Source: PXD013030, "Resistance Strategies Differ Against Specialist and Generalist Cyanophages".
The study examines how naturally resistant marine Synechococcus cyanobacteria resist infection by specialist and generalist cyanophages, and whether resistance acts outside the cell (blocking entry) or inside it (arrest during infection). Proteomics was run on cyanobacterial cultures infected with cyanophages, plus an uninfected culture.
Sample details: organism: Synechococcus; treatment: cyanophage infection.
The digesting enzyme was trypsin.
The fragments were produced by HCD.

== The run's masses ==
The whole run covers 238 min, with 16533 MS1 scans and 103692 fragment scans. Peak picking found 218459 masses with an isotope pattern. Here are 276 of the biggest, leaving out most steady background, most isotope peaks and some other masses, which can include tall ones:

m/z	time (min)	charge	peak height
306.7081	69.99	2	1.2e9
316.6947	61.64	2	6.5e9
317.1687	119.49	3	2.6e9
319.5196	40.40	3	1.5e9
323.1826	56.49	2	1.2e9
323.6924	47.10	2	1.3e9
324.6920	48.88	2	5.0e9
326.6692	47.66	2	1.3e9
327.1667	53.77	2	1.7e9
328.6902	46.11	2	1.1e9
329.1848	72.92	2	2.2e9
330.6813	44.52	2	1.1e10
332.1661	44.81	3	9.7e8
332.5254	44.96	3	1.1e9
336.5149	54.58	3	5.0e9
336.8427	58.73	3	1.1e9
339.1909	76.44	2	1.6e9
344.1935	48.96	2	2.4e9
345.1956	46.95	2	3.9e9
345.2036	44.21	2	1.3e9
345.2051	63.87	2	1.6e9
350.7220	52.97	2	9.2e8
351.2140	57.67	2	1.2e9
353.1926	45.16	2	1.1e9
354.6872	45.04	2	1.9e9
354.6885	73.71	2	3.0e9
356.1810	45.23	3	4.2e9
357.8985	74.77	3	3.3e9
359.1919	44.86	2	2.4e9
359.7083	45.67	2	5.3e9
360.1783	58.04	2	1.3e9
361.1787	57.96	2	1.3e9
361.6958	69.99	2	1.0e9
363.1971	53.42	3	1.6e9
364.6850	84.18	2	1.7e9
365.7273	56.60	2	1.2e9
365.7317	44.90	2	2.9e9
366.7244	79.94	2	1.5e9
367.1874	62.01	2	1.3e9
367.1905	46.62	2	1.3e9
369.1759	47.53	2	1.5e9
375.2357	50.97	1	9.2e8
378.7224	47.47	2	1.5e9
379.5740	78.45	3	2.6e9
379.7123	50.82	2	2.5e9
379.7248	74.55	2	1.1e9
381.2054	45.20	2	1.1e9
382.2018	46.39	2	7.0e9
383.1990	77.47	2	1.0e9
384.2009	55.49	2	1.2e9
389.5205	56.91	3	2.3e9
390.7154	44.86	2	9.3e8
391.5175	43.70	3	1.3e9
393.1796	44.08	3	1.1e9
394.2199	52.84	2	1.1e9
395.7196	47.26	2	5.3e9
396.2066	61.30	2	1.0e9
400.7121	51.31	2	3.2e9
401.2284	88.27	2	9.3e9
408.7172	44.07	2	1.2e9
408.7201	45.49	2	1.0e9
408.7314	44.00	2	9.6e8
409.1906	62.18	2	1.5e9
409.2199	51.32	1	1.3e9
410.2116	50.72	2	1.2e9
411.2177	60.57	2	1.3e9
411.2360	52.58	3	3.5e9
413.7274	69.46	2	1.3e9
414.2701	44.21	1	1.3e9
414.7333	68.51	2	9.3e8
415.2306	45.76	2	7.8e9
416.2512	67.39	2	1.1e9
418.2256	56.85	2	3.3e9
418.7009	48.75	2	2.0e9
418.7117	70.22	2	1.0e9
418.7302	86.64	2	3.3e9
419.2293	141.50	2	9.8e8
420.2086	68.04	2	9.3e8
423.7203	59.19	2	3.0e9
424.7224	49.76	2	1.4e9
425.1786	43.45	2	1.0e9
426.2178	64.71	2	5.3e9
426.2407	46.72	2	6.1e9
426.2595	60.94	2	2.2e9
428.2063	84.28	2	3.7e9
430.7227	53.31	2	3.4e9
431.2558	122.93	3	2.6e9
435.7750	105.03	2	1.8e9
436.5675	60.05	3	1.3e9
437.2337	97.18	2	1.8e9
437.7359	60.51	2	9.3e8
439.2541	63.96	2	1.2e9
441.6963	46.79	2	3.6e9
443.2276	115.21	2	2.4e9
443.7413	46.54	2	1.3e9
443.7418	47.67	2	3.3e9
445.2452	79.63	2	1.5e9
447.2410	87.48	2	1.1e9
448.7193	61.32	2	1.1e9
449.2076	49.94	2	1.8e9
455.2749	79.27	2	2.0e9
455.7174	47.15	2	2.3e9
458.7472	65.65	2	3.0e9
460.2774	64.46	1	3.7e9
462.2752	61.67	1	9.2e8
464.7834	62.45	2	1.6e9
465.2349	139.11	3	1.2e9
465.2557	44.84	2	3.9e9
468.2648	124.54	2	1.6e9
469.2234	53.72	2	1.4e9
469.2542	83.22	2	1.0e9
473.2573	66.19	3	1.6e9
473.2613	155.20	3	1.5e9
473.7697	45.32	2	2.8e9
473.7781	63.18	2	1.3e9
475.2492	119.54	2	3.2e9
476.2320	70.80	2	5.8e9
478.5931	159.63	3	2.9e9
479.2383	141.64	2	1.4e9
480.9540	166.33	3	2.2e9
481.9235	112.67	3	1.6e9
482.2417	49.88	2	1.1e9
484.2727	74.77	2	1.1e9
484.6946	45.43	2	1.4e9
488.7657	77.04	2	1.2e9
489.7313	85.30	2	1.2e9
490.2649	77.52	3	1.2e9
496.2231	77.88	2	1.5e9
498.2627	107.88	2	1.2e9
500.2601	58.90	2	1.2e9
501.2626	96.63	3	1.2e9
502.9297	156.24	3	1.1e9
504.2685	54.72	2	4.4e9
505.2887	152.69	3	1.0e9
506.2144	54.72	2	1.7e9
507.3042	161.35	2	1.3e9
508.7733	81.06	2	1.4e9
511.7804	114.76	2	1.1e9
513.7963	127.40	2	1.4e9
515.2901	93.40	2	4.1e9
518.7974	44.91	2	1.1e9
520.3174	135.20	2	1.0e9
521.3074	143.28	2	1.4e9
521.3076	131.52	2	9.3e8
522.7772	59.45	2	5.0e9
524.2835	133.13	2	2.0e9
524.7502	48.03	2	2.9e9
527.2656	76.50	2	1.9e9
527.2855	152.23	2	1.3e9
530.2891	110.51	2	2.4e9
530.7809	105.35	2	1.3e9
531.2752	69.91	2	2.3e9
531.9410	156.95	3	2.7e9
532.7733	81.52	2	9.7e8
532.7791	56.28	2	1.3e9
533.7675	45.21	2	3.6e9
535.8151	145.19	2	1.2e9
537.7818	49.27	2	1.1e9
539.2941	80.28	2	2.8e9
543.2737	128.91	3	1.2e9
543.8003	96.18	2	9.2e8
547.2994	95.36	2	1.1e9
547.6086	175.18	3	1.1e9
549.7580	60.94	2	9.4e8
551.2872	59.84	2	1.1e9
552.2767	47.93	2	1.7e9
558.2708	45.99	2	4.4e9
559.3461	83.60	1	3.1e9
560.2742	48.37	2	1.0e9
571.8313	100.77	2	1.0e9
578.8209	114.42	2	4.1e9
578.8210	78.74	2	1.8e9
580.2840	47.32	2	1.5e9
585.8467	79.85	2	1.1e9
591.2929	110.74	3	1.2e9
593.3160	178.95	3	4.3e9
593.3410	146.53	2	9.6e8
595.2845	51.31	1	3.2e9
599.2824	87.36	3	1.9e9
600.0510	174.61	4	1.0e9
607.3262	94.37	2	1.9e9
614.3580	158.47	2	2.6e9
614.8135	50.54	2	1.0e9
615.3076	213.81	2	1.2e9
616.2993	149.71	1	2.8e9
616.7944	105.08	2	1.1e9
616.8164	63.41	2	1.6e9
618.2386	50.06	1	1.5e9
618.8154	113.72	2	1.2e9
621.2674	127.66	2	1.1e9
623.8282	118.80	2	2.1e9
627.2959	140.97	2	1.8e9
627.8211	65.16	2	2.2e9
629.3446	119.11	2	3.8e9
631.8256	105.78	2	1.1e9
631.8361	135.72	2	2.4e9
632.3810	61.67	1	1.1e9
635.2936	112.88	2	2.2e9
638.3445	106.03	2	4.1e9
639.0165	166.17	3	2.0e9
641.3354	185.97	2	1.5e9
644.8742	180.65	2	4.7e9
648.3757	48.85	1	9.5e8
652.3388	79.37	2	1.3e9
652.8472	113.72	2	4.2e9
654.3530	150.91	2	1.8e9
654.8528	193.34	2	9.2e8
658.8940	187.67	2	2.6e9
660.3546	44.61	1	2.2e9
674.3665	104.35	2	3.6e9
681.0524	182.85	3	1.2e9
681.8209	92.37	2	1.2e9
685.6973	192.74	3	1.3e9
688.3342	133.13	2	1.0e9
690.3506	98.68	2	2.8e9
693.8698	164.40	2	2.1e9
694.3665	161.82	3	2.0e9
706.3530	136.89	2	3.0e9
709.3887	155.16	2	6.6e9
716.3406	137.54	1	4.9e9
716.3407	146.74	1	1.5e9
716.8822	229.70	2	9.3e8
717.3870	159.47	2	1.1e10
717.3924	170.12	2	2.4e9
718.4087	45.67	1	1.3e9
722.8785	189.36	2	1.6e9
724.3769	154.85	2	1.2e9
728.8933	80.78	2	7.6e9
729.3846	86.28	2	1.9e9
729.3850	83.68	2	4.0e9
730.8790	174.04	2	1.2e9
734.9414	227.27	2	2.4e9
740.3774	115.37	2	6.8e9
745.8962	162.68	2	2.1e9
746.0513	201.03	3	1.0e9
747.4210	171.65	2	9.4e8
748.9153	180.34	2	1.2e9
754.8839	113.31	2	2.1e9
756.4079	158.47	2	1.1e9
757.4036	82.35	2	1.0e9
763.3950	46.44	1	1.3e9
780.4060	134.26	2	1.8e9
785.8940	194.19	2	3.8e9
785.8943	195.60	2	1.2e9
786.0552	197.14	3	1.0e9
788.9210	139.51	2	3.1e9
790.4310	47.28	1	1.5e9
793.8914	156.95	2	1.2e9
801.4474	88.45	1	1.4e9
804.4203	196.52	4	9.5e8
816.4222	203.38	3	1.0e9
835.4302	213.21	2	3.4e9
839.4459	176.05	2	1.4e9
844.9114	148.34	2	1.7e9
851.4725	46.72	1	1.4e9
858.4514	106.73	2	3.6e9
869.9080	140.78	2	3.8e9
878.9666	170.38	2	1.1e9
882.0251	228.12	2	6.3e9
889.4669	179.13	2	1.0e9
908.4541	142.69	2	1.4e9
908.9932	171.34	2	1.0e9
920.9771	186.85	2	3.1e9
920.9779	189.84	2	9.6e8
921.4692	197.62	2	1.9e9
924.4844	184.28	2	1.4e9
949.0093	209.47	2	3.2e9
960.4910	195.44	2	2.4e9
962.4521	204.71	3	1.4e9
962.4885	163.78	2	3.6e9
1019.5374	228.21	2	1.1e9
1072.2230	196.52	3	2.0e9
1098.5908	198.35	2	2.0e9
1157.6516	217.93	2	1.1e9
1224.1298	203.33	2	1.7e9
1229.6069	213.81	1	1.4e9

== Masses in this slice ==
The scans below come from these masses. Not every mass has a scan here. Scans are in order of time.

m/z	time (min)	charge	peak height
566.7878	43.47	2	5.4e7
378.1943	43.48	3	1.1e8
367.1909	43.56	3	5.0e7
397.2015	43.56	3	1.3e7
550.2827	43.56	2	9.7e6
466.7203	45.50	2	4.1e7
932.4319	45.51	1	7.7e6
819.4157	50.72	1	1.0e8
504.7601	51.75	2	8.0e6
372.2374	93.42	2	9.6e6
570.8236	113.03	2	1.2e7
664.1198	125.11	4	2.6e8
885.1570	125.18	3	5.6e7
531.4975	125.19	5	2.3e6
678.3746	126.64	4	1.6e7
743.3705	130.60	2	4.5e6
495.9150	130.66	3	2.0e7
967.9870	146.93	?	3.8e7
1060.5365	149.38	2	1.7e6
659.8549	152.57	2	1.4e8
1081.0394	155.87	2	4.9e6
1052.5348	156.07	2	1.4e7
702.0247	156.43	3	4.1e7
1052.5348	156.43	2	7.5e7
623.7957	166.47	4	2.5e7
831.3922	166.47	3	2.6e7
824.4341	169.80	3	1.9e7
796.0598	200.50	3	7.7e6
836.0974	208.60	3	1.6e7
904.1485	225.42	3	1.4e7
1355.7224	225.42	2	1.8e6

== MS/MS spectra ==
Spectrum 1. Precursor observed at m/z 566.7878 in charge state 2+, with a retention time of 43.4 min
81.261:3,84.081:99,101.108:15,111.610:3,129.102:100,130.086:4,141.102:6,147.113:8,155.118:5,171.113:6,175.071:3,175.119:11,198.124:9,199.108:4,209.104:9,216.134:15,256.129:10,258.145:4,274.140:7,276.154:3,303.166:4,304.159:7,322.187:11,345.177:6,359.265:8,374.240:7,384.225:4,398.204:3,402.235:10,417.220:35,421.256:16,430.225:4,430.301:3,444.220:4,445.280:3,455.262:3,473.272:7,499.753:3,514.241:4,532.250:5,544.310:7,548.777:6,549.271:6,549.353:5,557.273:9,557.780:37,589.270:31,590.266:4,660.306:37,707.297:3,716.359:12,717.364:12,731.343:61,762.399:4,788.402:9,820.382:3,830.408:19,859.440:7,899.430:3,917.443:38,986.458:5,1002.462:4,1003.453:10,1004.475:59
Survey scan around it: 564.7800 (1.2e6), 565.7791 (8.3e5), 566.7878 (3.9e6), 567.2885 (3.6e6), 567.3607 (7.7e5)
What each peak is: 175.119 y(1), 417.220 y(4), 532.250 y(5), 589.270 y(6), 660.306 y(7), 731.343 y(8), 830.408 y(9), 917.443 y(10), 1004.475 y(11), 216.134 b(2), 303.166 b(3), 402.235 b(4), 473.272 b(5), 544.310 b(6), 716.359 b(8), 514.241 y(5)-H2O, 899.430 y(10)-H2O, 986.458 y(11)-H2O, 198.124 b(2)-H2O, 199.108 b(2)-NH3, 384.225 b(4)-H2O, 455.262 b(5)-H2O, 101.108 a(1), 374.240 a(4), 445.280 a(5), 557.780 prec-H2O 2+, 171.113 int. VA, 175.071 int. SS, 256.129 int. SSV-H2O, 258.145 int. SVA, 274.140 int. SSV, 345.177 int. SSVA, 84.081 Imm-K-NH3
Potential peptides:
- KSSVAAGDGANR, probability 0.99

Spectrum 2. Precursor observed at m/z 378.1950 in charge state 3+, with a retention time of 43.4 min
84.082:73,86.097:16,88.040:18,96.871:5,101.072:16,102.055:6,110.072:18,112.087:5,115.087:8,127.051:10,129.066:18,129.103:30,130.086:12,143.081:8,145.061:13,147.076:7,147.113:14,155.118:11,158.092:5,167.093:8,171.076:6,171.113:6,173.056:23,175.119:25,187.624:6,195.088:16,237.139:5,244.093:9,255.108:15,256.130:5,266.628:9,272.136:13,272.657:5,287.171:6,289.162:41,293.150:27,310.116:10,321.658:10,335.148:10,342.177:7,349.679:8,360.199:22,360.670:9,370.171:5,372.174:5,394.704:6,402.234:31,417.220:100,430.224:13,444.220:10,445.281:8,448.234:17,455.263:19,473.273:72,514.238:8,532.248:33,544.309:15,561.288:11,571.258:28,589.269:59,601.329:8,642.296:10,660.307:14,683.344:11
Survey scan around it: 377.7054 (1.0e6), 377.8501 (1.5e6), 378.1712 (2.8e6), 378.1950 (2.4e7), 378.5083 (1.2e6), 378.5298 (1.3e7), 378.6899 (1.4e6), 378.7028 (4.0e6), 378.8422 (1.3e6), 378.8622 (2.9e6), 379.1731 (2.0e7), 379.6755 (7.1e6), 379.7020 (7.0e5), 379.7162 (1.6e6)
Same neutral mass as scan 1, in a different charge state and at about the same time. The peaks in common include scan 1's b(4), b(5), b(6), y(1), y(4), y(5), y(6) and y(7).
What each peak is: 175.119 y(1), 289.162 y(2), 360.199 y(3), 417.220 y(4), 532.248 y(5), 266.628 y(5) 2+, 589.269 y(6), 660.307 y(7), 402.234 b(4), 473.273 b(5), 237.139 b(5) 2+, 544.309 b(6), 272.657 b(6) 2+, 601.329 b(7), 158.092 y(1)-NH3, 272.136 y(2)-NH3, 514.238 y(5)-H2O, 571.258 y(6)-H2O, 642.296 y(7)-H2O, 143.081 b(3)-H2O 2+, 455.263 b(5)-H2O, 349.679 b(8)-H2O 2+, 101.072 int. AG-CO, 129.066 int. AG, 145.061 int. GD-CO, 171.113 int. VA, 173.056 int. GD, 244.093 int. AGD, 84.082 Imm-K-NH3, 88.040 Imm-D, 112.087 Imm-R-NH3
Potential peptides:
- KSSVAAGDGANR, probability 0.99

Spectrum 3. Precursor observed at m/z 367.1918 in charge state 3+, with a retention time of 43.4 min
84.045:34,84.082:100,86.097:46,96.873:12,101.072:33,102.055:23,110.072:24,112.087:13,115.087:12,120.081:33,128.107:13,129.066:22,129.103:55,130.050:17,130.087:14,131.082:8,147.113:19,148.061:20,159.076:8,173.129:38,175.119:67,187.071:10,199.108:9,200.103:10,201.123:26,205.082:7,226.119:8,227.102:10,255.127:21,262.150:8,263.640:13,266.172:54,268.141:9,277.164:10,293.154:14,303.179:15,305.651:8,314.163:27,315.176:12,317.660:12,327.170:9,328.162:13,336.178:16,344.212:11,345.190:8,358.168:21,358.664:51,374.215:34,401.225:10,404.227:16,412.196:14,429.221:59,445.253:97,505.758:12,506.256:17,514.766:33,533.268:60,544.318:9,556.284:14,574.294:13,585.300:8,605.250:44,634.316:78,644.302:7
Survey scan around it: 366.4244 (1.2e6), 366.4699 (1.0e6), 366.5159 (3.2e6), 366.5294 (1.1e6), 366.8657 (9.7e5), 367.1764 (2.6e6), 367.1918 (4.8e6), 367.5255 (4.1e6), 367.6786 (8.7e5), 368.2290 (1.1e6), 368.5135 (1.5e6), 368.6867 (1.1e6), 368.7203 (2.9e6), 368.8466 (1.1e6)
What each peak is: 175.119 y(1), 303.179 y(2), 374.215 y(3), 445.253 y(4), 574.294 y(5), 336.178 y(6) 2+, 514.766 y(9) 2+, 159.076 b(2), 315.176 b(3), 429.221 b(4), 263.640 b(5) 2+, 328.162 b(6) 2+, 556.284 y(5)-H2O, 327.170 y(6)-H2O 2+, 505.758 y(9)-H2O 2+, 506.256 y(9)-NH3 2+, 412.196 b(4)-NH3, 255.127 b(5)-NH3 2+, 131.082 a(2), 401.225 a(4), 84.045 Imm-E-H2O, 101.072 Imm-Q, 102.055 Imm-E, 112.087 Imm-R-NH3
Potential peptides:
- ASRNPEAAQR, probability 0.99

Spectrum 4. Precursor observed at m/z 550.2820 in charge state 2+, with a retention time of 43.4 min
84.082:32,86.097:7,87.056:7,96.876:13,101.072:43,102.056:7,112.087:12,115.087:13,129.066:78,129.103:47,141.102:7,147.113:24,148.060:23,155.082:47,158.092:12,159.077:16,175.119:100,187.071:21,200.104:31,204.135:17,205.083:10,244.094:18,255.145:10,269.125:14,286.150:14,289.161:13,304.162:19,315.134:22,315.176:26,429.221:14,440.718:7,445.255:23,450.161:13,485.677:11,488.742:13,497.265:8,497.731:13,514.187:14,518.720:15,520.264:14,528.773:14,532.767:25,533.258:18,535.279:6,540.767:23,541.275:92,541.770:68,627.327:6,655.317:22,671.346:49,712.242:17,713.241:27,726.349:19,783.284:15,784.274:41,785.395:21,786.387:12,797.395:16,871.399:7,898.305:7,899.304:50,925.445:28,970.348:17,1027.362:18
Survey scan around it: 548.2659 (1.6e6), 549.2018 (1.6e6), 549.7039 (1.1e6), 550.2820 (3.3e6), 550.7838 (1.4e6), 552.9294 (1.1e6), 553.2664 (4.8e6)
The same neutral mass as scan 3, in a different charge state and at about the same time. Shared peaks include that scan's b(2), b(3), b(4), y(1) and y(4).
What each peak is: 175.119 y(1), 445.255 y(4), 671.346 y(6), 785.395 y(7), 159.077 b(2), 315.176 b(3), 429.221 b(4), 655.317 b(6), 726.349 b(7), 797.395 b(8), 925.445 b(9), 158.092 y(1)-NH3, 286.150 y(2)-NH3, 541.275 prec-H2O 2+, 541.770 prec-NH3 2+, 87.056 Imm-N, 101.072 Imm-Q, 102.056 Imm-E, 112.087 Imm-R-NH3
Potential peptides:
- ASRNPEAAQR, probability 0.90

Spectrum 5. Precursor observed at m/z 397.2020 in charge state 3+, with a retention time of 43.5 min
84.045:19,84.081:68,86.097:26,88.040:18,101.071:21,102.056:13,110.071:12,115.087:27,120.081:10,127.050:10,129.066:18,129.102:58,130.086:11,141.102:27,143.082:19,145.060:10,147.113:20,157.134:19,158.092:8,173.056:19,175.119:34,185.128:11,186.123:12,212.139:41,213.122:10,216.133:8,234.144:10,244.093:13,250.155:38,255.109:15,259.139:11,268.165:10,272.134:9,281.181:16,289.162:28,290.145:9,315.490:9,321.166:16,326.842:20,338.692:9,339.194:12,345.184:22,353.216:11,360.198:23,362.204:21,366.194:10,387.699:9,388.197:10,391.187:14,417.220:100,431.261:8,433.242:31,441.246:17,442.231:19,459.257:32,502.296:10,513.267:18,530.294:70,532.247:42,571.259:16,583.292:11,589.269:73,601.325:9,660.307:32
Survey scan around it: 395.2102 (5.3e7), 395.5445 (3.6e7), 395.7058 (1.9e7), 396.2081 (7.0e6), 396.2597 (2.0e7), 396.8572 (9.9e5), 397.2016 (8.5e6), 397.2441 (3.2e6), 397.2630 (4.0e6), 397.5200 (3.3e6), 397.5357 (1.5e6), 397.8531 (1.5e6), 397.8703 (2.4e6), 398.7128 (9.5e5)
What each peak is: 175.119 y(1), 289.162 y(2), 360.198 y(3), 417.220 y(4), 532.247 y(5), 589.269 y(6), 660.307 y(7), 186.123 b(1), 459.257 b(4), 530.294 b(5), 601.325 b(6), 158.092 y(1)-NH3, 272.134 y(2)-NH3, 571.259 y(6)-H2O, 441.246 b(4)-H2O, 442.231 b(4)-NH3, 513.267 b(5)-NH3, 321.166 b(7)-NH3 2+, 431.261 a(4), 502.296 a(5), 101.071 int. AG-CO, 115.087 int. AA-CO, 129.066 int. AG, 143.082 int. AA, 145.060 int. GD-CO, 173.056 int. GD, 244.093 int. AGD, 84.081 Imm-K-NH3, 88.040 Imm-D
Potential peptides:
- (cam)-KSSVAAGDGANR, probability 0.40
- K(cam)SSVAAGDGANR, probability 0.10

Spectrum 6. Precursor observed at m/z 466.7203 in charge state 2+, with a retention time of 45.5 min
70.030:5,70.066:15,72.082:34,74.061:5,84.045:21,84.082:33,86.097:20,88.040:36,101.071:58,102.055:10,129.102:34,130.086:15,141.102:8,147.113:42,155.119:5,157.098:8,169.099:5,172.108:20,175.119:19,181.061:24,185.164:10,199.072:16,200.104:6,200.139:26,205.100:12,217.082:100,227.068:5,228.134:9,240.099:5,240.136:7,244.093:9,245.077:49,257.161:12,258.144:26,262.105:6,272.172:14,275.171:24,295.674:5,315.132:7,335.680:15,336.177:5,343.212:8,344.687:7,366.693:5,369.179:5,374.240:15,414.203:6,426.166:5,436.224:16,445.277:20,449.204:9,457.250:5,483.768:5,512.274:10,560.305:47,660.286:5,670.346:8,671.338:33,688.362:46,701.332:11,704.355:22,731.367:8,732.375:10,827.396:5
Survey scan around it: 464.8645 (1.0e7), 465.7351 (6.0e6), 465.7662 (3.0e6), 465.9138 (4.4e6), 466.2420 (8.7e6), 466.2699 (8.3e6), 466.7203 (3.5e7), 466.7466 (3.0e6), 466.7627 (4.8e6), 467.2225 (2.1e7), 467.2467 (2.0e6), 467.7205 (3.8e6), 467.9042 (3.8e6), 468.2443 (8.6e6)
What each peak is: 147.113 y(1), 275.171 y(2), 374.240 y(3), 445.277 y(4), 560.305 y(5), 688.362 y(6), 344.687 y(6) 2+, 245.077 b(2), 129.102 y(1)-H2O, 130.086 y(1)-NH3, 257.161 y(2)-H2O, 258.144 y(2)-NH3, 670.346 y(6)-H2O, 671.338 y(6)-NH3, 335.680 y(6)-H2O 2+, 227.068 b(2)-H2O, 88.040 a(1), 217.082 a(2), 200.139 int. VQ-CO, 228.134 int. VQ, 244.093 int. QD, 315.132 int. QDA, 72.082 Imm-V, 84.045 Imm-E-H2O, 84.082 Imm-K-NH3, 101.071 Imm-Q, 102.055 Imm-E
Potential peptides:
- DEQDAVQK, probability 0.99

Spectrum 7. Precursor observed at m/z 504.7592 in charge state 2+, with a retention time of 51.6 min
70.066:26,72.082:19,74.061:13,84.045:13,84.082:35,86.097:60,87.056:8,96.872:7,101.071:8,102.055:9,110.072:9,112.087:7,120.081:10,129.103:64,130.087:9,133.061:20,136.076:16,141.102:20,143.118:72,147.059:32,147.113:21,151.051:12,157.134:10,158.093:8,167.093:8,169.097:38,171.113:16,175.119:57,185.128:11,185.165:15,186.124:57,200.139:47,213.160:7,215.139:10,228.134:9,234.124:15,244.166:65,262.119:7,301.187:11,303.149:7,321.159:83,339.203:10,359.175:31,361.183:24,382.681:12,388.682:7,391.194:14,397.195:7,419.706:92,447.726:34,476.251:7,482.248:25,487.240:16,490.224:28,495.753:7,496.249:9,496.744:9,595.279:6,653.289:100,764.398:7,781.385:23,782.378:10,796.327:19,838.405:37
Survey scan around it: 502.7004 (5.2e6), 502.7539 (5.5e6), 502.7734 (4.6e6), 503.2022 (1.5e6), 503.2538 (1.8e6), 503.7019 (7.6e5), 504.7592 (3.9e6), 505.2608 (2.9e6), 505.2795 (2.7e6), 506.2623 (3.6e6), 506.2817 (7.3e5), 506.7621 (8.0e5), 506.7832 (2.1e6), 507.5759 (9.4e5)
What each peak is: 175.119 y(1), 361.183 y(3), 490.224 y(4), 653.289 y(5), 838.405 y(6), 419.706 y(6) 2+, 476.251 y(7) 2+, 171.113 b(2), 158.093 y(1)-NH3, 339.203 b(3)-NH3, 143.118 a(2), 495.753 prec-H2O 2+, 496.249 prec-NH3 2+, 84.045 Imm-E-H2O, 86.097 Imm-L/I, 102.055 Imm-E, 112.087 Imm-R-NH3, 136.076 Imm-Y
Potential peptides:
- GIK(cam)YEGER, probability 0.70

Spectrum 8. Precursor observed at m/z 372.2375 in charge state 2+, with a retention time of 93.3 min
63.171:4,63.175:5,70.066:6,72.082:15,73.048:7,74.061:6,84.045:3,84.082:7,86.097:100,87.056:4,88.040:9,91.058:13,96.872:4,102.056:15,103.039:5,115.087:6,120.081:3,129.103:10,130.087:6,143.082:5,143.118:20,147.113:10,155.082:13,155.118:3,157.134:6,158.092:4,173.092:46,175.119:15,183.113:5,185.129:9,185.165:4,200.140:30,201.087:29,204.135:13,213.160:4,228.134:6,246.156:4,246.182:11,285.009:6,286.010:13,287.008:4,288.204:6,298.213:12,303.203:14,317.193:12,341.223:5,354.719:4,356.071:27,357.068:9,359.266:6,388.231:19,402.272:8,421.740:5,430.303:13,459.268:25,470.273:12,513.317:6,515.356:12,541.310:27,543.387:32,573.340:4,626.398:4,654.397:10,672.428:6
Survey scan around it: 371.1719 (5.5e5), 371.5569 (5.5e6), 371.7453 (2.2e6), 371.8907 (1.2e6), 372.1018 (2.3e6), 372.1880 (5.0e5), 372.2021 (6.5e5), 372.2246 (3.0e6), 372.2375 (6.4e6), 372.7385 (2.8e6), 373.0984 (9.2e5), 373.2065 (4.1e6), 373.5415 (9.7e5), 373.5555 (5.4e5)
What each peak is: 147.113 y(1), 246.182 y(2), 359.266 y(3), 430.303 y(4), 543.387 y(5), 672.428 y(6), 201.087 b(2), 129.103 y(1)-H2O, 130.087 y(1)-NH3, 173.092 a(2), 298.213 int. LAL, 72.082 Imm-V, 84.045 Imm-E-H2O, 84.082 Imm-K-NH3, 86.097 Imm-L/I, 102.056 Imm-E
Potential peptides:
- AELALVK, probability 0.99

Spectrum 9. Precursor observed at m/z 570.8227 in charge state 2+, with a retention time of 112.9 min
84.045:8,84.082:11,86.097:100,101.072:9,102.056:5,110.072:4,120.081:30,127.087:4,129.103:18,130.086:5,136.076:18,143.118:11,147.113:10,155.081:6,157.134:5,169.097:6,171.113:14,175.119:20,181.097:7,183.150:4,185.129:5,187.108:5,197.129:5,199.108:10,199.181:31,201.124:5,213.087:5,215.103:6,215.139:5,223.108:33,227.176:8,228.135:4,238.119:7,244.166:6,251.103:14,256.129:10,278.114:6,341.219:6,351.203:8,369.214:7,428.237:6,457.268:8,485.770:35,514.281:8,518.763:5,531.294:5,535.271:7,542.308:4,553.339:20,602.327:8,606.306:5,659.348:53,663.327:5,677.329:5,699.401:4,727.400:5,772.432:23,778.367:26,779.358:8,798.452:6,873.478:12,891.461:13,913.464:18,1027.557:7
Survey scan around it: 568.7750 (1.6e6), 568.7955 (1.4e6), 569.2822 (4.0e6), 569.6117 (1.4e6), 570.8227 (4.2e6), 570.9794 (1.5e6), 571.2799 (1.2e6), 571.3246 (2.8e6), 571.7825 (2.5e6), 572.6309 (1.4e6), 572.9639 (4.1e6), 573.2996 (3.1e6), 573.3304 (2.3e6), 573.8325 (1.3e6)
What each peak is: 175.119 y(1), 531.294 y(4), 602.327 y(5), 659.348 y(6), 772.432 y(7), 873.478 y(8), 485.770 y(9) 2+, 1027.557 y(10), 514.281 y(10) 2+, 171.113 b(2), 369.214 b(4), 428.237 y(8)-H2O 2+, 351.203 b(4)-H2O, 143.118 a(2), 341.219 a(4), 127.087 int. GP-CO, 155.081 int. GP, 181.097 int. PT-H2O, 197.129 int. TL-H2O, 199.108 int. PT, 215.139 int. TL, 228.135 int. NI, 238.119 int. GPT-H2O, 256.129 int. GPT, 84.045 Imm-E-H2O, 86.097 Imm-L/I, 102.056 Imm-E
Potential peptides:
- IGPTLGAENIR, probability 0.99

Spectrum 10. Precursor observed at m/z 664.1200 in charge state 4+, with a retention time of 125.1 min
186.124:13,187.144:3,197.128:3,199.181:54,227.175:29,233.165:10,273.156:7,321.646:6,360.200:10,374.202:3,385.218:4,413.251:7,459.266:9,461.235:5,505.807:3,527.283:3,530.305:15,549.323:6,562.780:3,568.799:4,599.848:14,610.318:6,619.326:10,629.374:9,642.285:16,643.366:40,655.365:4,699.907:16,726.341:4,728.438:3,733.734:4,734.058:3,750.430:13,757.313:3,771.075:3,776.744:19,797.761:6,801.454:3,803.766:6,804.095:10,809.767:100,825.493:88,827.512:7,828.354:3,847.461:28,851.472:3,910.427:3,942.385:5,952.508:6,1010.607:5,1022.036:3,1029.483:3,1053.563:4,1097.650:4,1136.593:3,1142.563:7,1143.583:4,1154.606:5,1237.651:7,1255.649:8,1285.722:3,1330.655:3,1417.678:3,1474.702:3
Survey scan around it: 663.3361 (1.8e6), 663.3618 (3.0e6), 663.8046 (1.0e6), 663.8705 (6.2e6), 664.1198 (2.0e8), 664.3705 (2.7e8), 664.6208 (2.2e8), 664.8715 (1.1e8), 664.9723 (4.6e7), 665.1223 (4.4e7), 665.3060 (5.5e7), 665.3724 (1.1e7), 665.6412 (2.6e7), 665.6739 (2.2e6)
What each peak is: 360.200 y(3), 459.266 y(4), 530.305 y(5), 629.374 y(6), 728.438 y(7), 825.493 y(8), 413.251 y(8) 2+, 1010.607 y(10), 505.807 y(10) 2+, 1097.650 y(11), 549.323 y(11) 2+, 599.848 y(12) 2+, 1285.722 y(13), 643.366 y(13) 2+, 699.907 y(14) 2+, 750.430 y(15) 2+, 851.472 y(17) 2+, 1022.036 y(20) 2+, 733.734 y(21) 3+, 776.744 y(22) 3+, 809.767 y(23) 3+, 847.461 y(24) 3+, 227.175 b(2), 952.508 b(8), 1053.563 b(9), 527.283 b(9) 2+, 1154.606 b(10), 1255.649 b(11), 1136.593 b(10)-H2O, 568.799 b(10)-H2O 2+, 1237.651 b(11)-H2O, 619.326 b(11)-H2O 2+, 199.181 a(2), 186.124 int. GK, 197.128 int. PV, 273.156 int. SGK, 374.202 int. TSGK, 385.218 int. VER
Potential peptides:
- LLVERPEDTTTLSTSGKPVVAVGQR, probability 0.99

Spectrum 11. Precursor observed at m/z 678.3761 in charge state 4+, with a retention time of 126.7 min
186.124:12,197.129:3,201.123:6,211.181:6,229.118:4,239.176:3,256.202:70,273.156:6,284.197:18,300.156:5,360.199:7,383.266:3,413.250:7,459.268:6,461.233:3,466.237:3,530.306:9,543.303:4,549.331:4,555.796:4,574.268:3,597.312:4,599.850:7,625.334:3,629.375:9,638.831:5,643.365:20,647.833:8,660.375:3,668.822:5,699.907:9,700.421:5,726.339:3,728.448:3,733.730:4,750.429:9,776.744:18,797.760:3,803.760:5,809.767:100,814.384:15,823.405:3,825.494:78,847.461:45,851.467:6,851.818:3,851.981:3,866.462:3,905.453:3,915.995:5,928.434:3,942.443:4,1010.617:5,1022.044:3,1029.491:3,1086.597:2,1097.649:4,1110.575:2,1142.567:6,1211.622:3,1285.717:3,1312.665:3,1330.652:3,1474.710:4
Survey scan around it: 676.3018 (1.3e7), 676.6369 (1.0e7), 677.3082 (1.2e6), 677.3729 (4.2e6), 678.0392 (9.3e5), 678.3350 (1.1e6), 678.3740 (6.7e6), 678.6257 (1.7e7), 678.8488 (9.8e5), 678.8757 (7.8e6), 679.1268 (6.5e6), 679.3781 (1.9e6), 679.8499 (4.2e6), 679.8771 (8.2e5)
Relative to scan 10, this peptide measures about 57.02 Da heavier. The peaks in common include scan 10's y(14) 2+, y(15) 2+, y(17) 2+, y(20) 2+, y(21) 3+, y(22) 3+, y(23) 3+ and y(24) 3+. Moved by the same mass, divided by the ion's charge: scan 10's b(2) to 284.197, b(9) to 1110.575, b(9) 2+ to 555.796, b(10) to 1211.622, b(11) to 1312.665.
What each peak is: 360.199 y(3), 459.268 y(4), 530.306 y(5), 629.375 y(6), 728.448 y(7), 825.494 y(8), 413.250 y(8) 2+, 1010.617 y(10), 1097.649 y(11), 549.331 y(11) 2+, 599.850 y(12) 2+, 1285.717 y(13), 643.365 y(13) 2+, 699.907 y(14) 2+, 750.429 y(15) 2+, 851.467 y(17) 2+, 1022.044 y(20) 2+, 733.730 y(21) 3+, 776.744 y(22) 3+, 809.767 y(23) 3+, 847.461 y(24) 3+, 284.197 b(2), 383.266 b(3), 1110.575 b(9), 555.796 b(9) 2+, 1211.622 b(10), 1312.665 b(11), 597.312 b(10)-H2O 2+, 647.833 b(11)-H2O 2+, 256.202 a(2), 186.124 int. GK, 197.129 int. PV, 201.123 int. LS, 229.118 int. VE, 273.156 int. SGK
Potential peptides:
- (cam)-LLVERPEDTTTLSTSGKPVVAVGQR, probability 0.70

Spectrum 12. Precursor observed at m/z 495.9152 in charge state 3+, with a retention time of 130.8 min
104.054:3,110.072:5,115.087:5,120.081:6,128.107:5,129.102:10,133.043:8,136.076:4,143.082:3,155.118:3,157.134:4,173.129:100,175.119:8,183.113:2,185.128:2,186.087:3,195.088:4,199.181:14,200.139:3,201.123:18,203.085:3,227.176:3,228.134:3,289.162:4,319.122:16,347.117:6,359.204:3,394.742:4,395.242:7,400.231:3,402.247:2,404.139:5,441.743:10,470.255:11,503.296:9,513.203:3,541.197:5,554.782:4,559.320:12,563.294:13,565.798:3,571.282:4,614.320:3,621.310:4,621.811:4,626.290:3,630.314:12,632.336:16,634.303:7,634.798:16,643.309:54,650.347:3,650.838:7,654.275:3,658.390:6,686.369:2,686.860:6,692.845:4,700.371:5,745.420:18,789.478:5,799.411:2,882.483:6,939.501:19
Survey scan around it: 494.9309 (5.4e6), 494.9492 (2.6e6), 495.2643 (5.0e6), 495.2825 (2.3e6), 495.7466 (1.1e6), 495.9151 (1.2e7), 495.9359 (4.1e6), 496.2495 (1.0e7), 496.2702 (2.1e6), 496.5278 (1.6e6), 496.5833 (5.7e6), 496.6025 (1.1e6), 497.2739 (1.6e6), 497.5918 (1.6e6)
What each peak is: 175.119 y(1), 289.162 y(2), 402.247 y(3), 503.296 y(4), 632.336 y(5), 745.420 y(6), 882.483 y(7), 441.743 y(7) 2+, 939.501 y(8), 470.255 y(8) 2+, 563.294 y(9) 2+, 643.309 y(10) 2+, 692.845 y(11) 2+, 201.123 b(2), 614.320 y(5)-H2O, 554.782 y(9)-NH3 2+, 634.303 y(10)-H2O 2+, 634.798 y(10)-NH3 2+, 183.113 b(2)-H2O, 173.129 a(2), 195.088 int. GH, 200.139 int. LN-CO, 228.134 int. LN, 319.122 int. C(cam)W-CO, 347.117 int. C(cam)W, 404.139 int. C(cam)WG, 541.197 int. C(cam)WGH, 110.072 Imm-H, 133.043 Imm-C(cam)
Potential peptides:
- TVC(cam)WGHLETLNR, probability 0.99

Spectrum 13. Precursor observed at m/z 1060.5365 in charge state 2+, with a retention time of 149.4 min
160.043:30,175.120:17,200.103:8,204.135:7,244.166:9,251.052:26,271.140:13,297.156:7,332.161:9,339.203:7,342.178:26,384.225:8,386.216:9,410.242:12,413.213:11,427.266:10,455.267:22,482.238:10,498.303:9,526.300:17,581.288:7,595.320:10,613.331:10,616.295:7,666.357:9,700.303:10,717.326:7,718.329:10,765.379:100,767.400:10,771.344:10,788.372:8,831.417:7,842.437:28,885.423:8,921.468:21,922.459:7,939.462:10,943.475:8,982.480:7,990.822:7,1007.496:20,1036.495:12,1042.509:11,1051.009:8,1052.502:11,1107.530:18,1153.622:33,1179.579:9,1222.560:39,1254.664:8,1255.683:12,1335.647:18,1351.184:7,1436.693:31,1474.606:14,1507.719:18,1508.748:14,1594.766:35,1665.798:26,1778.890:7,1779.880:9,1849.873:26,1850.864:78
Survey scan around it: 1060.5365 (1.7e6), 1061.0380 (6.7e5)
What each peak is: 244.166 y(2), 765.379 y(7), 921.468 y(9), 1036.495 y(10), 1107.530 y(11), 1222.560 y(12), 1335.647 y(13), 1436.693 y(14), 1507.719 y(15), 1594.766 y(16), 1665.798 y(17), 1778.890 y(18), 200.103 b(3), 271.140 b(4), 342.178 b(5), 455.267 b(6), 526.300 b(7), 613.331 b(8), 595.320 b(8)-H2O, 666.357 b(9)-H2O, 767.400 b(10)-H2O, 427.266 a(6), 498.303 a(7), 1779.880 y(18) isotope
Potential peptides:
- GAAAALASATIDADGVP(ox)SGYTPK, probability 0.45
- GAAAALASATIDADGVPSGYTP(ox)K, probability 0.10

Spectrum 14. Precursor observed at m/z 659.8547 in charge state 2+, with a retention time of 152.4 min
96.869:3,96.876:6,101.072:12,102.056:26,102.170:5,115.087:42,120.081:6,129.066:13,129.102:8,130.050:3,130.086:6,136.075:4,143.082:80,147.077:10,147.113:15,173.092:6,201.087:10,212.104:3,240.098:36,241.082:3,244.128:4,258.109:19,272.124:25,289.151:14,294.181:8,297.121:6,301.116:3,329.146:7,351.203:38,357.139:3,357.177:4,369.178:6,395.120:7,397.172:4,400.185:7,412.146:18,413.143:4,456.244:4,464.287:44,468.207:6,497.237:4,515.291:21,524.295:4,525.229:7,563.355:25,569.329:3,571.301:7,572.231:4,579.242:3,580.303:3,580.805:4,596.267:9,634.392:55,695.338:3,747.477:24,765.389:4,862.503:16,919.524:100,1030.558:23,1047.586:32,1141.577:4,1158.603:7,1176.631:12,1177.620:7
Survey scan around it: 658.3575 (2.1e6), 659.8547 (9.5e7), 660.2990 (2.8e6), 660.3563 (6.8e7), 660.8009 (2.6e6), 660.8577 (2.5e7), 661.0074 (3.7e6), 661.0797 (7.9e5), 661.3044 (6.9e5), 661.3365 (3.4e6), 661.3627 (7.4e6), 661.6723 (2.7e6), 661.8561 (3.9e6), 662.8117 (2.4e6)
What each peak is: 147.113 y(1), 294.181 y(2), 351.203 y(3), 464.287 y(4), 563.355 y(5), 634.392 y(6), 747.477 y(7), 862.503 y(8), 919.524 y(9), 1047.586 y(10), 524.295 y(10) 2+, 1176.631 y(11), 143.082 b(2), 272.124 b(3), 400.185 b(4), 572.231 b(6), 129.102 y(1)-H2O, 130.086 y(1)-NH3, 1030.558 y(10)-NH3, 515.291 y(10)-H2O 2+, 580.303 y(11)-NH3 2+, 115.087 a(2), 244.128 a(3), 173.092 int. AE-CO, 201.087 int. AE, 240.098 int. EQ-H2O, 258.109 int. EQ, 301.116 int. QGD, 329.146 int. AEQ, 357.177 int. GDIA, 101.072 Imm-Q, 102.056 Imm-E, 120.081 Imm-F, 580.805 y(11)-NH3 2+ isotope
Potential peptides:
- AAEQGDIAVLGFK, probability 0.99

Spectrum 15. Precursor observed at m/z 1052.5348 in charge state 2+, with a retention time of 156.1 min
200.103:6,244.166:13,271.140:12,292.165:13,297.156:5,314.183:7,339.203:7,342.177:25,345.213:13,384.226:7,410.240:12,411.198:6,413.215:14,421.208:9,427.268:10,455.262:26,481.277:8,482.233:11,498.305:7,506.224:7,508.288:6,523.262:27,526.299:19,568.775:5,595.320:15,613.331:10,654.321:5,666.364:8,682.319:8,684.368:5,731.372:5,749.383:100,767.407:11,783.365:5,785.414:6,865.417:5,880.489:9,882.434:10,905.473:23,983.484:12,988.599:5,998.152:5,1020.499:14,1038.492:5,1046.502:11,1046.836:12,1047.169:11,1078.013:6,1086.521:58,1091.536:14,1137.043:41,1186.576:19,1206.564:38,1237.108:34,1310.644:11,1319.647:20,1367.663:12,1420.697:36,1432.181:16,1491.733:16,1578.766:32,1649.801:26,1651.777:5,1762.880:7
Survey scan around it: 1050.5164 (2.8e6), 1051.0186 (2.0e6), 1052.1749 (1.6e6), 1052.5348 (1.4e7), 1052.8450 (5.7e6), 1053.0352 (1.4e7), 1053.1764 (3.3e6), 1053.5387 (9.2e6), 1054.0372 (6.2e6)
What each peak is: 244.166 y(2), 345.213 y(3), 749.383 y(7), 905.473 y(9), 1020.499 y(10), 1091.536 y(11), 1206.564 y(12), 1319.647 y(13), 1420.697 y(14), 1491.733 y(15), 1578.766 y(16), 1649.801 y(17), 1762.880 y(18), 200.103 b(3), 271.140 b(4), 342.177 b(5), 455.262 b(6), 526.299 b(7), 613.331 b(8), 684.368 b(9), 785.414 b(10), 731.372 y(7)-H2O, 508.288 b(7)-H2O, 595.320 b(8)-H2O, 666.364 b(9)-H2O, 767.407 b(10)-H2O, 880.489 b(11)-H2O, 314.183 a(5), 427.268 a(6), 498.305 a(7), 506.224 int. PSGYT
Potential peptides:
- GAAAALASATIDADGVPSGYTPK, probability 0.99

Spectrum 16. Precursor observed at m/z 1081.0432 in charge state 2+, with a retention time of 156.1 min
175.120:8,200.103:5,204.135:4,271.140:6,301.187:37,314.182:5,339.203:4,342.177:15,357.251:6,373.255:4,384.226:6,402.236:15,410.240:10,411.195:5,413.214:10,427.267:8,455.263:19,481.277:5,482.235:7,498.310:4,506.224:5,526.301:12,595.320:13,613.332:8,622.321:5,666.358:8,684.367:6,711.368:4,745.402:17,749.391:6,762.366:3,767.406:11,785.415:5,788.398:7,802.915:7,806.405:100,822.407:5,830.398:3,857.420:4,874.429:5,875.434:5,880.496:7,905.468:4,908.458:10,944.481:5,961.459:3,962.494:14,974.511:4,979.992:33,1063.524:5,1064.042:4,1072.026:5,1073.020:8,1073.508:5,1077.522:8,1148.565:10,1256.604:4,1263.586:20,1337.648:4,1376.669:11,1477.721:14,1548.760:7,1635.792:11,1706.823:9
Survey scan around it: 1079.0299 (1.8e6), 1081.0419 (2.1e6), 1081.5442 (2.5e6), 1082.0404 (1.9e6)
What each peak is: nothing assigned
Potential peptides: unidentified

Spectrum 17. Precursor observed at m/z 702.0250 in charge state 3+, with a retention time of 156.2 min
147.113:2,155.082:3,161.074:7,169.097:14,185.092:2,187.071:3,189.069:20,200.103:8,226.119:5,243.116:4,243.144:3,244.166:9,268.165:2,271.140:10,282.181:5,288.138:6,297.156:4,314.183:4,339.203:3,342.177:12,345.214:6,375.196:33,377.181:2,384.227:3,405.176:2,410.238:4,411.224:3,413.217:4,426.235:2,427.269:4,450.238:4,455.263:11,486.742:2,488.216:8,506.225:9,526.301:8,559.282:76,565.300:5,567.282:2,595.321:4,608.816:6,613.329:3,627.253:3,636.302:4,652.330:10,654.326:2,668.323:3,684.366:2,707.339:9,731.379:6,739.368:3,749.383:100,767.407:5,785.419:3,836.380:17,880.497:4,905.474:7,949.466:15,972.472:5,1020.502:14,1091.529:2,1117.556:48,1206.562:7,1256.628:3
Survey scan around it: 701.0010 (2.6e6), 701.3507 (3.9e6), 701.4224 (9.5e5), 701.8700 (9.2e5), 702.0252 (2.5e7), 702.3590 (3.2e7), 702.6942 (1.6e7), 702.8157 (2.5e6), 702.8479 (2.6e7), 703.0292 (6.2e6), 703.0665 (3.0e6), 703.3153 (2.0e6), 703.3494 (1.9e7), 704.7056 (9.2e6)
Same neutral mass as scan 15, in a different charge state and at about the same time. Recurring here: that scan's b(10), y(2), y(3), y(7), y(9), y(10), y(11) and y(12).
What each peak is: 147.113 y(1), 244.166 y(2), 345.214 y(3), 565.300 y(5), 652.330 y(6), 749.383 y(7), 375.196 y(7) 2+, 905.474 y(9), 1020.502 y(10), 1091.529 y(11), 1206.562 y(12), 200.103 b(3), 271.140 b(4), 342.177 b(5), 455.263 b(6), 526.301 b(7), 613.329 b(8), 684.366 b(9), 785.419 b(10), 731.379 y(7)-H2O, 595.321 b(8)-H2O, 767.407 b(10)-H2O, 880.497 b(11)-H2O, 243.144 a(4), 314.183 a(5), 427.269 a(6), 185.092 int. PS, 187.071 int. DA, 405.176 int. PSGY, 506.225 int. PSGYT
Potential peptides:
- GAAAALASATIDADGVPSGYTPK, probability 0.99
Apparently also in the isolation window: GMVPAIEAADAMTK (2+, m/z 702.85): 189.069 b(2), 288.138 b(3), 450.238 y(4), 636.302 y(6), 707.339 y(7), 836.380 y(8), 949.466 y(9), 1117.556 y(11)

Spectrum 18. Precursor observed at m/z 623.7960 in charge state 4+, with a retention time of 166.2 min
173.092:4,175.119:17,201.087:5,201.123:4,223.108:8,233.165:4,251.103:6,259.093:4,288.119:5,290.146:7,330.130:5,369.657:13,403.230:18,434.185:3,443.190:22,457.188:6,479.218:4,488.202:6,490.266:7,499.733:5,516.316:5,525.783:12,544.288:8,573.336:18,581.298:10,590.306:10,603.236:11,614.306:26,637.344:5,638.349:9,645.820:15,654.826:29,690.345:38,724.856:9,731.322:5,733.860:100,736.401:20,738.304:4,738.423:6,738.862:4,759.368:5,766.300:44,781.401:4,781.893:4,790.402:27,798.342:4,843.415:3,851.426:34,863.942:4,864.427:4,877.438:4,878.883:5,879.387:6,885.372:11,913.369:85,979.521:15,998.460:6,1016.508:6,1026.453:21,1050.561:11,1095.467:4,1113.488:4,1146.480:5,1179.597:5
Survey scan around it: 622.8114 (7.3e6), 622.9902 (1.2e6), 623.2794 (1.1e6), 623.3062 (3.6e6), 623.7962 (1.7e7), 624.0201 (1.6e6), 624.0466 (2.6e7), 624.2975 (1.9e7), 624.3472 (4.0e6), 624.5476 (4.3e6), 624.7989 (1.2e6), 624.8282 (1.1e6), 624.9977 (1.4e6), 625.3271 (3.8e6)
What each peak is: 175.119 y(1), 290.146 y(2), 403.230 y(3), 516.316 y(4), 573.336 y(5), 736.401 y(6), 851.426 y(7), 979.521 y(8), 490.266 y(8) 2+, 1050.561 y(9), 525.783 y(9) 2+, 1179.597 y(10), 590.306 y(10) 2+, 654.826 y(11) 2+, 690.345 y(12) 2+, 733.860 y(13) 2+, 790.402 y(14) 2+, 863.942 y(15) 2+, 759.368 y(19) 3+, 603.236 b(5), 766.300 b(6), 913.369 b(7), 457.188 b(7) 2+, 1026.453 b(8), 1113.488 b(9), 878.883 b(15) 2+, 581.298 y(10)-H2O 2+, 645.820 y(11)-H2O 2+, 724.856 y(13)-H2O 2+, 781.401 y(14)-H2O 2+, 781.893 y(14)-NH3 2+, 1095.467 b(9)-H2O, 738.304 a(6), 885.372 a(7), 998.460 a(8), 173.092 int. AE-CO, 201.087 int. AE, 201.123 int. LS, 259.093 int. EE, 288.119 int. SAE, 330.130 int. AEE, 879.387 b(15) 2+ isotope
Potential peptides:
- DTDRDYFLSAEEAKDYGLIDR, probability 0.99

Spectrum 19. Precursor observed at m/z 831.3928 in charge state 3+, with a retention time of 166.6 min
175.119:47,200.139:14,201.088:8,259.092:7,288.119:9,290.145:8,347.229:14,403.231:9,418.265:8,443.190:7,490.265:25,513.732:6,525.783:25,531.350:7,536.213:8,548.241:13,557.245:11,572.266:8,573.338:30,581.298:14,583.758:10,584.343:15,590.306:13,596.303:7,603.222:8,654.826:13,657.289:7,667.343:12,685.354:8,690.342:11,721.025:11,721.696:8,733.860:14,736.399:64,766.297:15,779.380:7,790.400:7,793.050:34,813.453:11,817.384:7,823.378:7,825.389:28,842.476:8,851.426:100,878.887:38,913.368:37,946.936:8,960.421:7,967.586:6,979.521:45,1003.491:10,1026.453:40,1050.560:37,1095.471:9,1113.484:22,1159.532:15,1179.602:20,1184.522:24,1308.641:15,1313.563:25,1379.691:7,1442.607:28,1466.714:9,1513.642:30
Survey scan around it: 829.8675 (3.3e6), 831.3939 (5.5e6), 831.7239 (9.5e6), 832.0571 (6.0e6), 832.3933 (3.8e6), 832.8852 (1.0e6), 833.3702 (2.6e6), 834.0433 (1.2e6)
The same neutral mass as scan 18, in a different charge state and at about the same time. Recurring here: scan 18's y(9), y(9) 2+, y(10), y(10) 2+, y(11) 2+, y(12) 2+, y(13) 2+ and y(14) 2+.
What each peak is: 175.119 y(1), 290.145 y(2), 403.231 y(3), 573.338 y(5), 736.399 y(6), 851.426 y(7), 979.521 y(8), 490.265 y(8) 2+, 1050.560 y(9), 525.783 y(9) 2+, 1179.602 y(10), 590.306 y(10) 2+, 1308.641 y(11), 654.826 y(11) 2+, 1379.691 y(12), 690.342 y(12) 2+, 1466.714 y(13), 733.860 y(13) 2+, 790.400 y(14) 2+, 721.025 y(18) 3+, 793.050 y(20) 3+, 766.297 b(6), 913.368 b(7), 1026.453 b(8), 513.732 b(8) 2+, 1113.484 b(9), 557.245 b(9) 2+, 1184.522 b(10), 1313.563 b(11), 657.289 b(11) 2+, 1442.607 b(12), 1513.642 b(13), 878.887 b(15) 2+, 960.421 b(16) 2+, 1159.532 b(20) 2+, 581.298 y(10)-H2O 2+, 1095.471 b(9)-H2O, 548.241 b(9)-H2O 2+, 583.758 b(10)-H2O 2+, 825.389 prec-H2O 3+, 200.139 int. AK, 201.088 int. AE, 259.092 int. EE, 288.119 int. SAE
Potential peptides:
- DTDRDYFLSAEEAKDYGLIDR, probability 0.99

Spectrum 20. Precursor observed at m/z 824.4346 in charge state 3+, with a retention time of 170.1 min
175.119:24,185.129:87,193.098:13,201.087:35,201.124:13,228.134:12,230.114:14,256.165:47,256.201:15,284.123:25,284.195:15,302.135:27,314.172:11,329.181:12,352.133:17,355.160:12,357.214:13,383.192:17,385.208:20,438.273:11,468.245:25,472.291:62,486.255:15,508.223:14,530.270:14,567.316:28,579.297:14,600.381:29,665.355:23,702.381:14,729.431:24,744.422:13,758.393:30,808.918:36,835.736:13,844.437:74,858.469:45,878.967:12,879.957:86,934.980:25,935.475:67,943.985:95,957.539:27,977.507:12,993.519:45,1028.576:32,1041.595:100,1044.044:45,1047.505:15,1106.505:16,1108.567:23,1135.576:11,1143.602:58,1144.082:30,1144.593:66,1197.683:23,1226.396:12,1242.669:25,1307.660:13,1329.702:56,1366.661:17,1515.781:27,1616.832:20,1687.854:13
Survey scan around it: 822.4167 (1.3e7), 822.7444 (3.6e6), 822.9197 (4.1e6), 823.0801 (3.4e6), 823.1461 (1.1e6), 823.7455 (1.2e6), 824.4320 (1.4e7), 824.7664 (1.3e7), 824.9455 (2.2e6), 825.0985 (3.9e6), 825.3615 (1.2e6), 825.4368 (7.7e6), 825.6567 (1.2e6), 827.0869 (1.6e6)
What each peak is: 175.119 y(1), 472.291 y(4), 600.381 y(5), 729.431 y(6), 858.469 y(7), 957.539 y(8), 1028.576 y(9), 1143.602 y(10), 1242.669 y(11), 1329.702 y(12), 665.355 y(12) 2+, 1515.781 y(13), 758.393 y(13) 2+, 1616.832 y(14), 808.918 y(14) 2+, 1687.854 y(15), 844.437 y(15) 2+, 879.957 y(16) 2+, 943.985 y(17) 2+, 993.519 y(18) 2+, 1044.044 y(19) 2+, 1108.567 y(20) 2+, 1144.082 y(21) 2+, 185.129 b(2), 256.165 b(3), 385.208 b(4), 486.255 b(5), 228.134 y(4)-NH3 2+, 934.980 y(17)-H2O 2+, 935.475 y(17)-NH3 2+, 1135.576 y(21)-NH3 2+, 468.245 b(5)-H2O, 567.316 b(6)-H2O, 357.214 a(4), 201.087 int. AE, 201.124 int. TV, 284.123 int. AET-H2O, 302.135 int. AET, 314.172 int. LAE, 329.181 int. TVQ, 1144.593 y(21) 2+ isotope
Potential peptides:
- ALAETVQAATWSVDAVEEKPTVR, probability 0.99

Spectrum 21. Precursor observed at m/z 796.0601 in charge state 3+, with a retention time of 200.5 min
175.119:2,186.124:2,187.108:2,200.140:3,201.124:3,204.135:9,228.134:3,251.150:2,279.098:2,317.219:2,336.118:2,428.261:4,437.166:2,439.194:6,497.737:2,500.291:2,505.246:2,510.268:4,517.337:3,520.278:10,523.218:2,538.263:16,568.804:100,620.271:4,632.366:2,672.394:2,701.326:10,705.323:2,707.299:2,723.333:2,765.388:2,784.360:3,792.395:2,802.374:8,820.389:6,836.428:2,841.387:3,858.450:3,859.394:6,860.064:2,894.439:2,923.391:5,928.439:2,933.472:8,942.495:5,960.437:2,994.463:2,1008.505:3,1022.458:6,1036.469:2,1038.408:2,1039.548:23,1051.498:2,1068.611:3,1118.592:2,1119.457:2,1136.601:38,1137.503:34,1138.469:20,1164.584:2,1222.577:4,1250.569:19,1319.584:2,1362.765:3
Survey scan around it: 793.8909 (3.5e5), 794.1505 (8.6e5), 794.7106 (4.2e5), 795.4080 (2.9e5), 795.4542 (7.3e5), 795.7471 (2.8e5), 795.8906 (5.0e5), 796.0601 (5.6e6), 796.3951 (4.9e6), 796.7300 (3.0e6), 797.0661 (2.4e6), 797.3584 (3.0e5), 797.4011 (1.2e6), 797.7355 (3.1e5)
What each peak is: 204.135 y(2), 317.219 y(3), 517.337 y(5), 632.366 y(6), 942.495 y(8), 1039.548 y(9), 520.278 y(9) 2+, 1136.601 y(10), 568.804 y(10) 2+, 439.194 b(4), 538.263 b(5), 701.326 b(6), 802.374 b(7), 859.394 b(8), 1022.458 b(9), 1250.569 b(11), 186.124 y(2)-H2O, 1118.592 y(10)-H2O, 784.360 b(7)-H2O, 841.387 b(8)-H2O, 187.108 a(2), 510.268 a(5), 994.463 a(9), 1222.577 a(11), 201.124 int. SL, 279.098 int. YD, 336.118 int. GYD, 437.166 int. TGYD, 505.246 int. PPFY, 523.218 int. PFYD, 620.271 int. PPFYD, 723.333 int. PFYDSL
Potential peptides:
- VDSHVYTGYDIPPFYDSLIGK, probability 0.99

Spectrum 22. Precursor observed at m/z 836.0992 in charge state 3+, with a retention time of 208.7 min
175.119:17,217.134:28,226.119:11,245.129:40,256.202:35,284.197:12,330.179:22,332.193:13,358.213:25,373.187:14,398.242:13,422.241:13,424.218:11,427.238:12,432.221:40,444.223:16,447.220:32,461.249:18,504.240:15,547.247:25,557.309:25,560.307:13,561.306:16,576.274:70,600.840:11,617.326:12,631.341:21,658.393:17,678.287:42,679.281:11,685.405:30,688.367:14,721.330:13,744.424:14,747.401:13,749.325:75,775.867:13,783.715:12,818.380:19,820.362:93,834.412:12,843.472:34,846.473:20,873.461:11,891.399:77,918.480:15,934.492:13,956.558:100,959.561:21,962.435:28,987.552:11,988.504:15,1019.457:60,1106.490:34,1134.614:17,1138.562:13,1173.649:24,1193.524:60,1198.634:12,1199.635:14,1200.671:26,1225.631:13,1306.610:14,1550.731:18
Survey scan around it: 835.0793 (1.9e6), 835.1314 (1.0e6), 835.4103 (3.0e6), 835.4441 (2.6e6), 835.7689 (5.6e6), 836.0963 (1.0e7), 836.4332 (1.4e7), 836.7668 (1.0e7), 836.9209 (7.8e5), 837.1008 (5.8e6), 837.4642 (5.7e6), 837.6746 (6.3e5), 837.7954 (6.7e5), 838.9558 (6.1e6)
What each peak is: 175.119 y(1), 432.221 y(4), 547.247 y(5), 678.287 y(6), 749.325 y(7), 820.362 y(8), 891.399 y(9), 962.435 y(10), 1019.457 y(11), 1106.490 y(12), 1193.524 y(13), 1306.610 y(14), 1550.731 y(16), 775.867 y(16) 2+, 843.472 b(8), 422.241 b(8) 2+, 956.558 b(9), 1200.671 b(11), 600.840 b(11) 2+, 744.424 b(14) 2+, 217.134 int. PF-CO, 245.129 int. PF, 358.213 int. LPF, 373.187 int. PFQ, 444.223 int. PFQA, 557.309 int. PFQAL
Potential peptides:
- SALKPFQALPFLSSGAAAAMDAGER, probability 0.99

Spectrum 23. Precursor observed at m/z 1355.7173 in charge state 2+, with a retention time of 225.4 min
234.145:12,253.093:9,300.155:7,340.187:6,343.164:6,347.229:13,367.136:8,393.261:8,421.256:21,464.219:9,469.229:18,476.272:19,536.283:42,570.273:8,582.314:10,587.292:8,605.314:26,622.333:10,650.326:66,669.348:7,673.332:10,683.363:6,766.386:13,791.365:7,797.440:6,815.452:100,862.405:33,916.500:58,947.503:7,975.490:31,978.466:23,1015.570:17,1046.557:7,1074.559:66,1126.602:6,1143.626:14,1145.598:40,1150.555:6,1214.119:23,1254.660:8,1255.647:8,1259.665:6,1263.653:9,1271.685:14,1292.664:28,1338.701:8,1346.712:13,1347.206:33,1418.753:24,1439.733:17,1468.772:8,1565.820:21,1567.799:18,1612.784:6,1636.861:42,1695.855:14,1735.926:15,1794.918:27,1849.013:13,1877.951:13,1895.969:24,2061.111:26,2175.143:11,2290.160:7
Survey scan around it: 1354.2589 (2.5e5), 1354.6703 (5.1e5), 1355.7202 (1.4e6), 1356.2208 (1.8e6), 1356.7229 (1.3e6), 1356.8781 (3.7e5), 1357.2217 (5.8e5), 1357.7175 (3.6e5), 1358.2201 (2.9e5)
What each peak is: 234.145 y(2), 347.229 y(3), 476.272 y(4), 605.314 y(5), 815.452 y(7), 916.500 y(8), 1015.570 y(9), 1143.626 y(10), 1271.685 y(11), 1418.753 y(12), 1565.820 y(13), 1636.861 y(14), 1735.926 y(15), 1849.013 y(16), 2175.143 y(19), 2290.160 y(20), 1214.119 y(21) 2+, 1263.653 y(22) 2+, 421.256 b(4), 536.283 b(5), 650.326 b(6), 862.405 b(8), 975.490 b(9), 1074.559 b(10), 1145.598 b(11), 1292.664 b(12), 1439.733 b(13), 1567.799 b(14), 1695.855 b(15), 1794.918 b(16), 1895.969 b(17), 797.440 y(7)-H2O, 1126.602 y(10)-NH3, 1254.660 y(11)-NH3, 1877.951 b(17)-H2O, 393.261 a(4), 622.333 a(6), 1046.557 a(10), 1346.712 prec-H2O 2+, 1347.206 prec-NH3 2+, 253.093 int. HD, 340.187 int. PIE, 367.136 int. HDN, 469.229 int. PIEE, 582.314 int. PIEEI, 669.348 int. PIEEIS
Potential peptides:
- ALVHDNPDLVAFFQQVTPIEEISK, probability 0.99

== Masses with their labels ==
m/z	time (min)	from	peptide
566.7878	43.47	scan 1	KSSVAAGDGANR
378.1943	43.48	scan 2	KSSVAAGDGANR
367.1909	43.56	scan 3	ASRNPEAAQR
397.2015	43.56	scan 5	(cam)-KSSVAAGDGANR (only a guess)
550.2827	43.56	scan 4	ASRNPEAAQR
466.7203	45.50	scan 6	DEQDAVQK
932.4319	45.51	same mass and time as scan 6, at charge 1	DEQDAVQK
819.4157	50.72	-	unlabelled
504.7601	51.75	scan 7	GIK(cam)YEGER (uncertain)
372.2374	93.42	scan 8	AELALVK
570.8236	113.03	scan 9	IGPTLGAENIR
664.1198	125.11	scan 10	LLVERPEDTTTLSTSGKPVVAVGQR
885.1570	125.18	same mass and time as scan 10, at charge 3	LLVERPEDTTTLSTSGKPVVAVGQR
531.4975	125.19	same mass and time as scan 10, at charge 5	LLVERPEDTTTLSTSGKPVVAVGQR
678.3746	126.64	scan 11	(cam)-LLVERPEDTTTLSTSGKPVVAVGQR (uncertain)
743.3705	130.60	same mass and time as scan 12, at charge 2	TVC(cam)WGHLETLNR
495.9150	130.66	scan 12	TVC(cam)WGHLETLNR
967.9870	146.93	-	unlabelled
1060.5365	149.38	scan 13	GAAAALASATIDADGVP(ox)SGYTPK (only a guess)
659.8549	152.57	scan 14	AAEQGDIAVLGFK
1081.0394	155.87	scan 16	unlabelled
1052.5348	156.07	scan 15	GAAAALASATIDADGVPSGYTPK
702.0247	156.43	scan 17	GAAAALASATIDADGVPSGYTPK
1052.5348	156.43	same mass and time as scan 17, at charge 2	GAAAALASATIDADGVPSGYTPK
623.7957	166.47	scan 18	DTDRDYFLSAEEAKDYGLIDR
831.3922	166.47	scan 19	DTDRDYFLSAEEAKDYGLIDR
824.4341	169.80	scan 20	ALAETVQAATWSVDAVEEKPTVR
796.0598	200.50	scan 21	VDSHVYTGYDIPPFYDSLIGK
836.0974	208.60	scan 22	SALKPFQALPFLSSGAAAAMDAGER
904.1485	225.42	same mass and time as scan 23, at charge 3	ALVHDNPDLVAFFQQVTPIEEISK
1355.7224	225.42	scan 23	ALVHDNPDLVAFFQQVTPIEEISK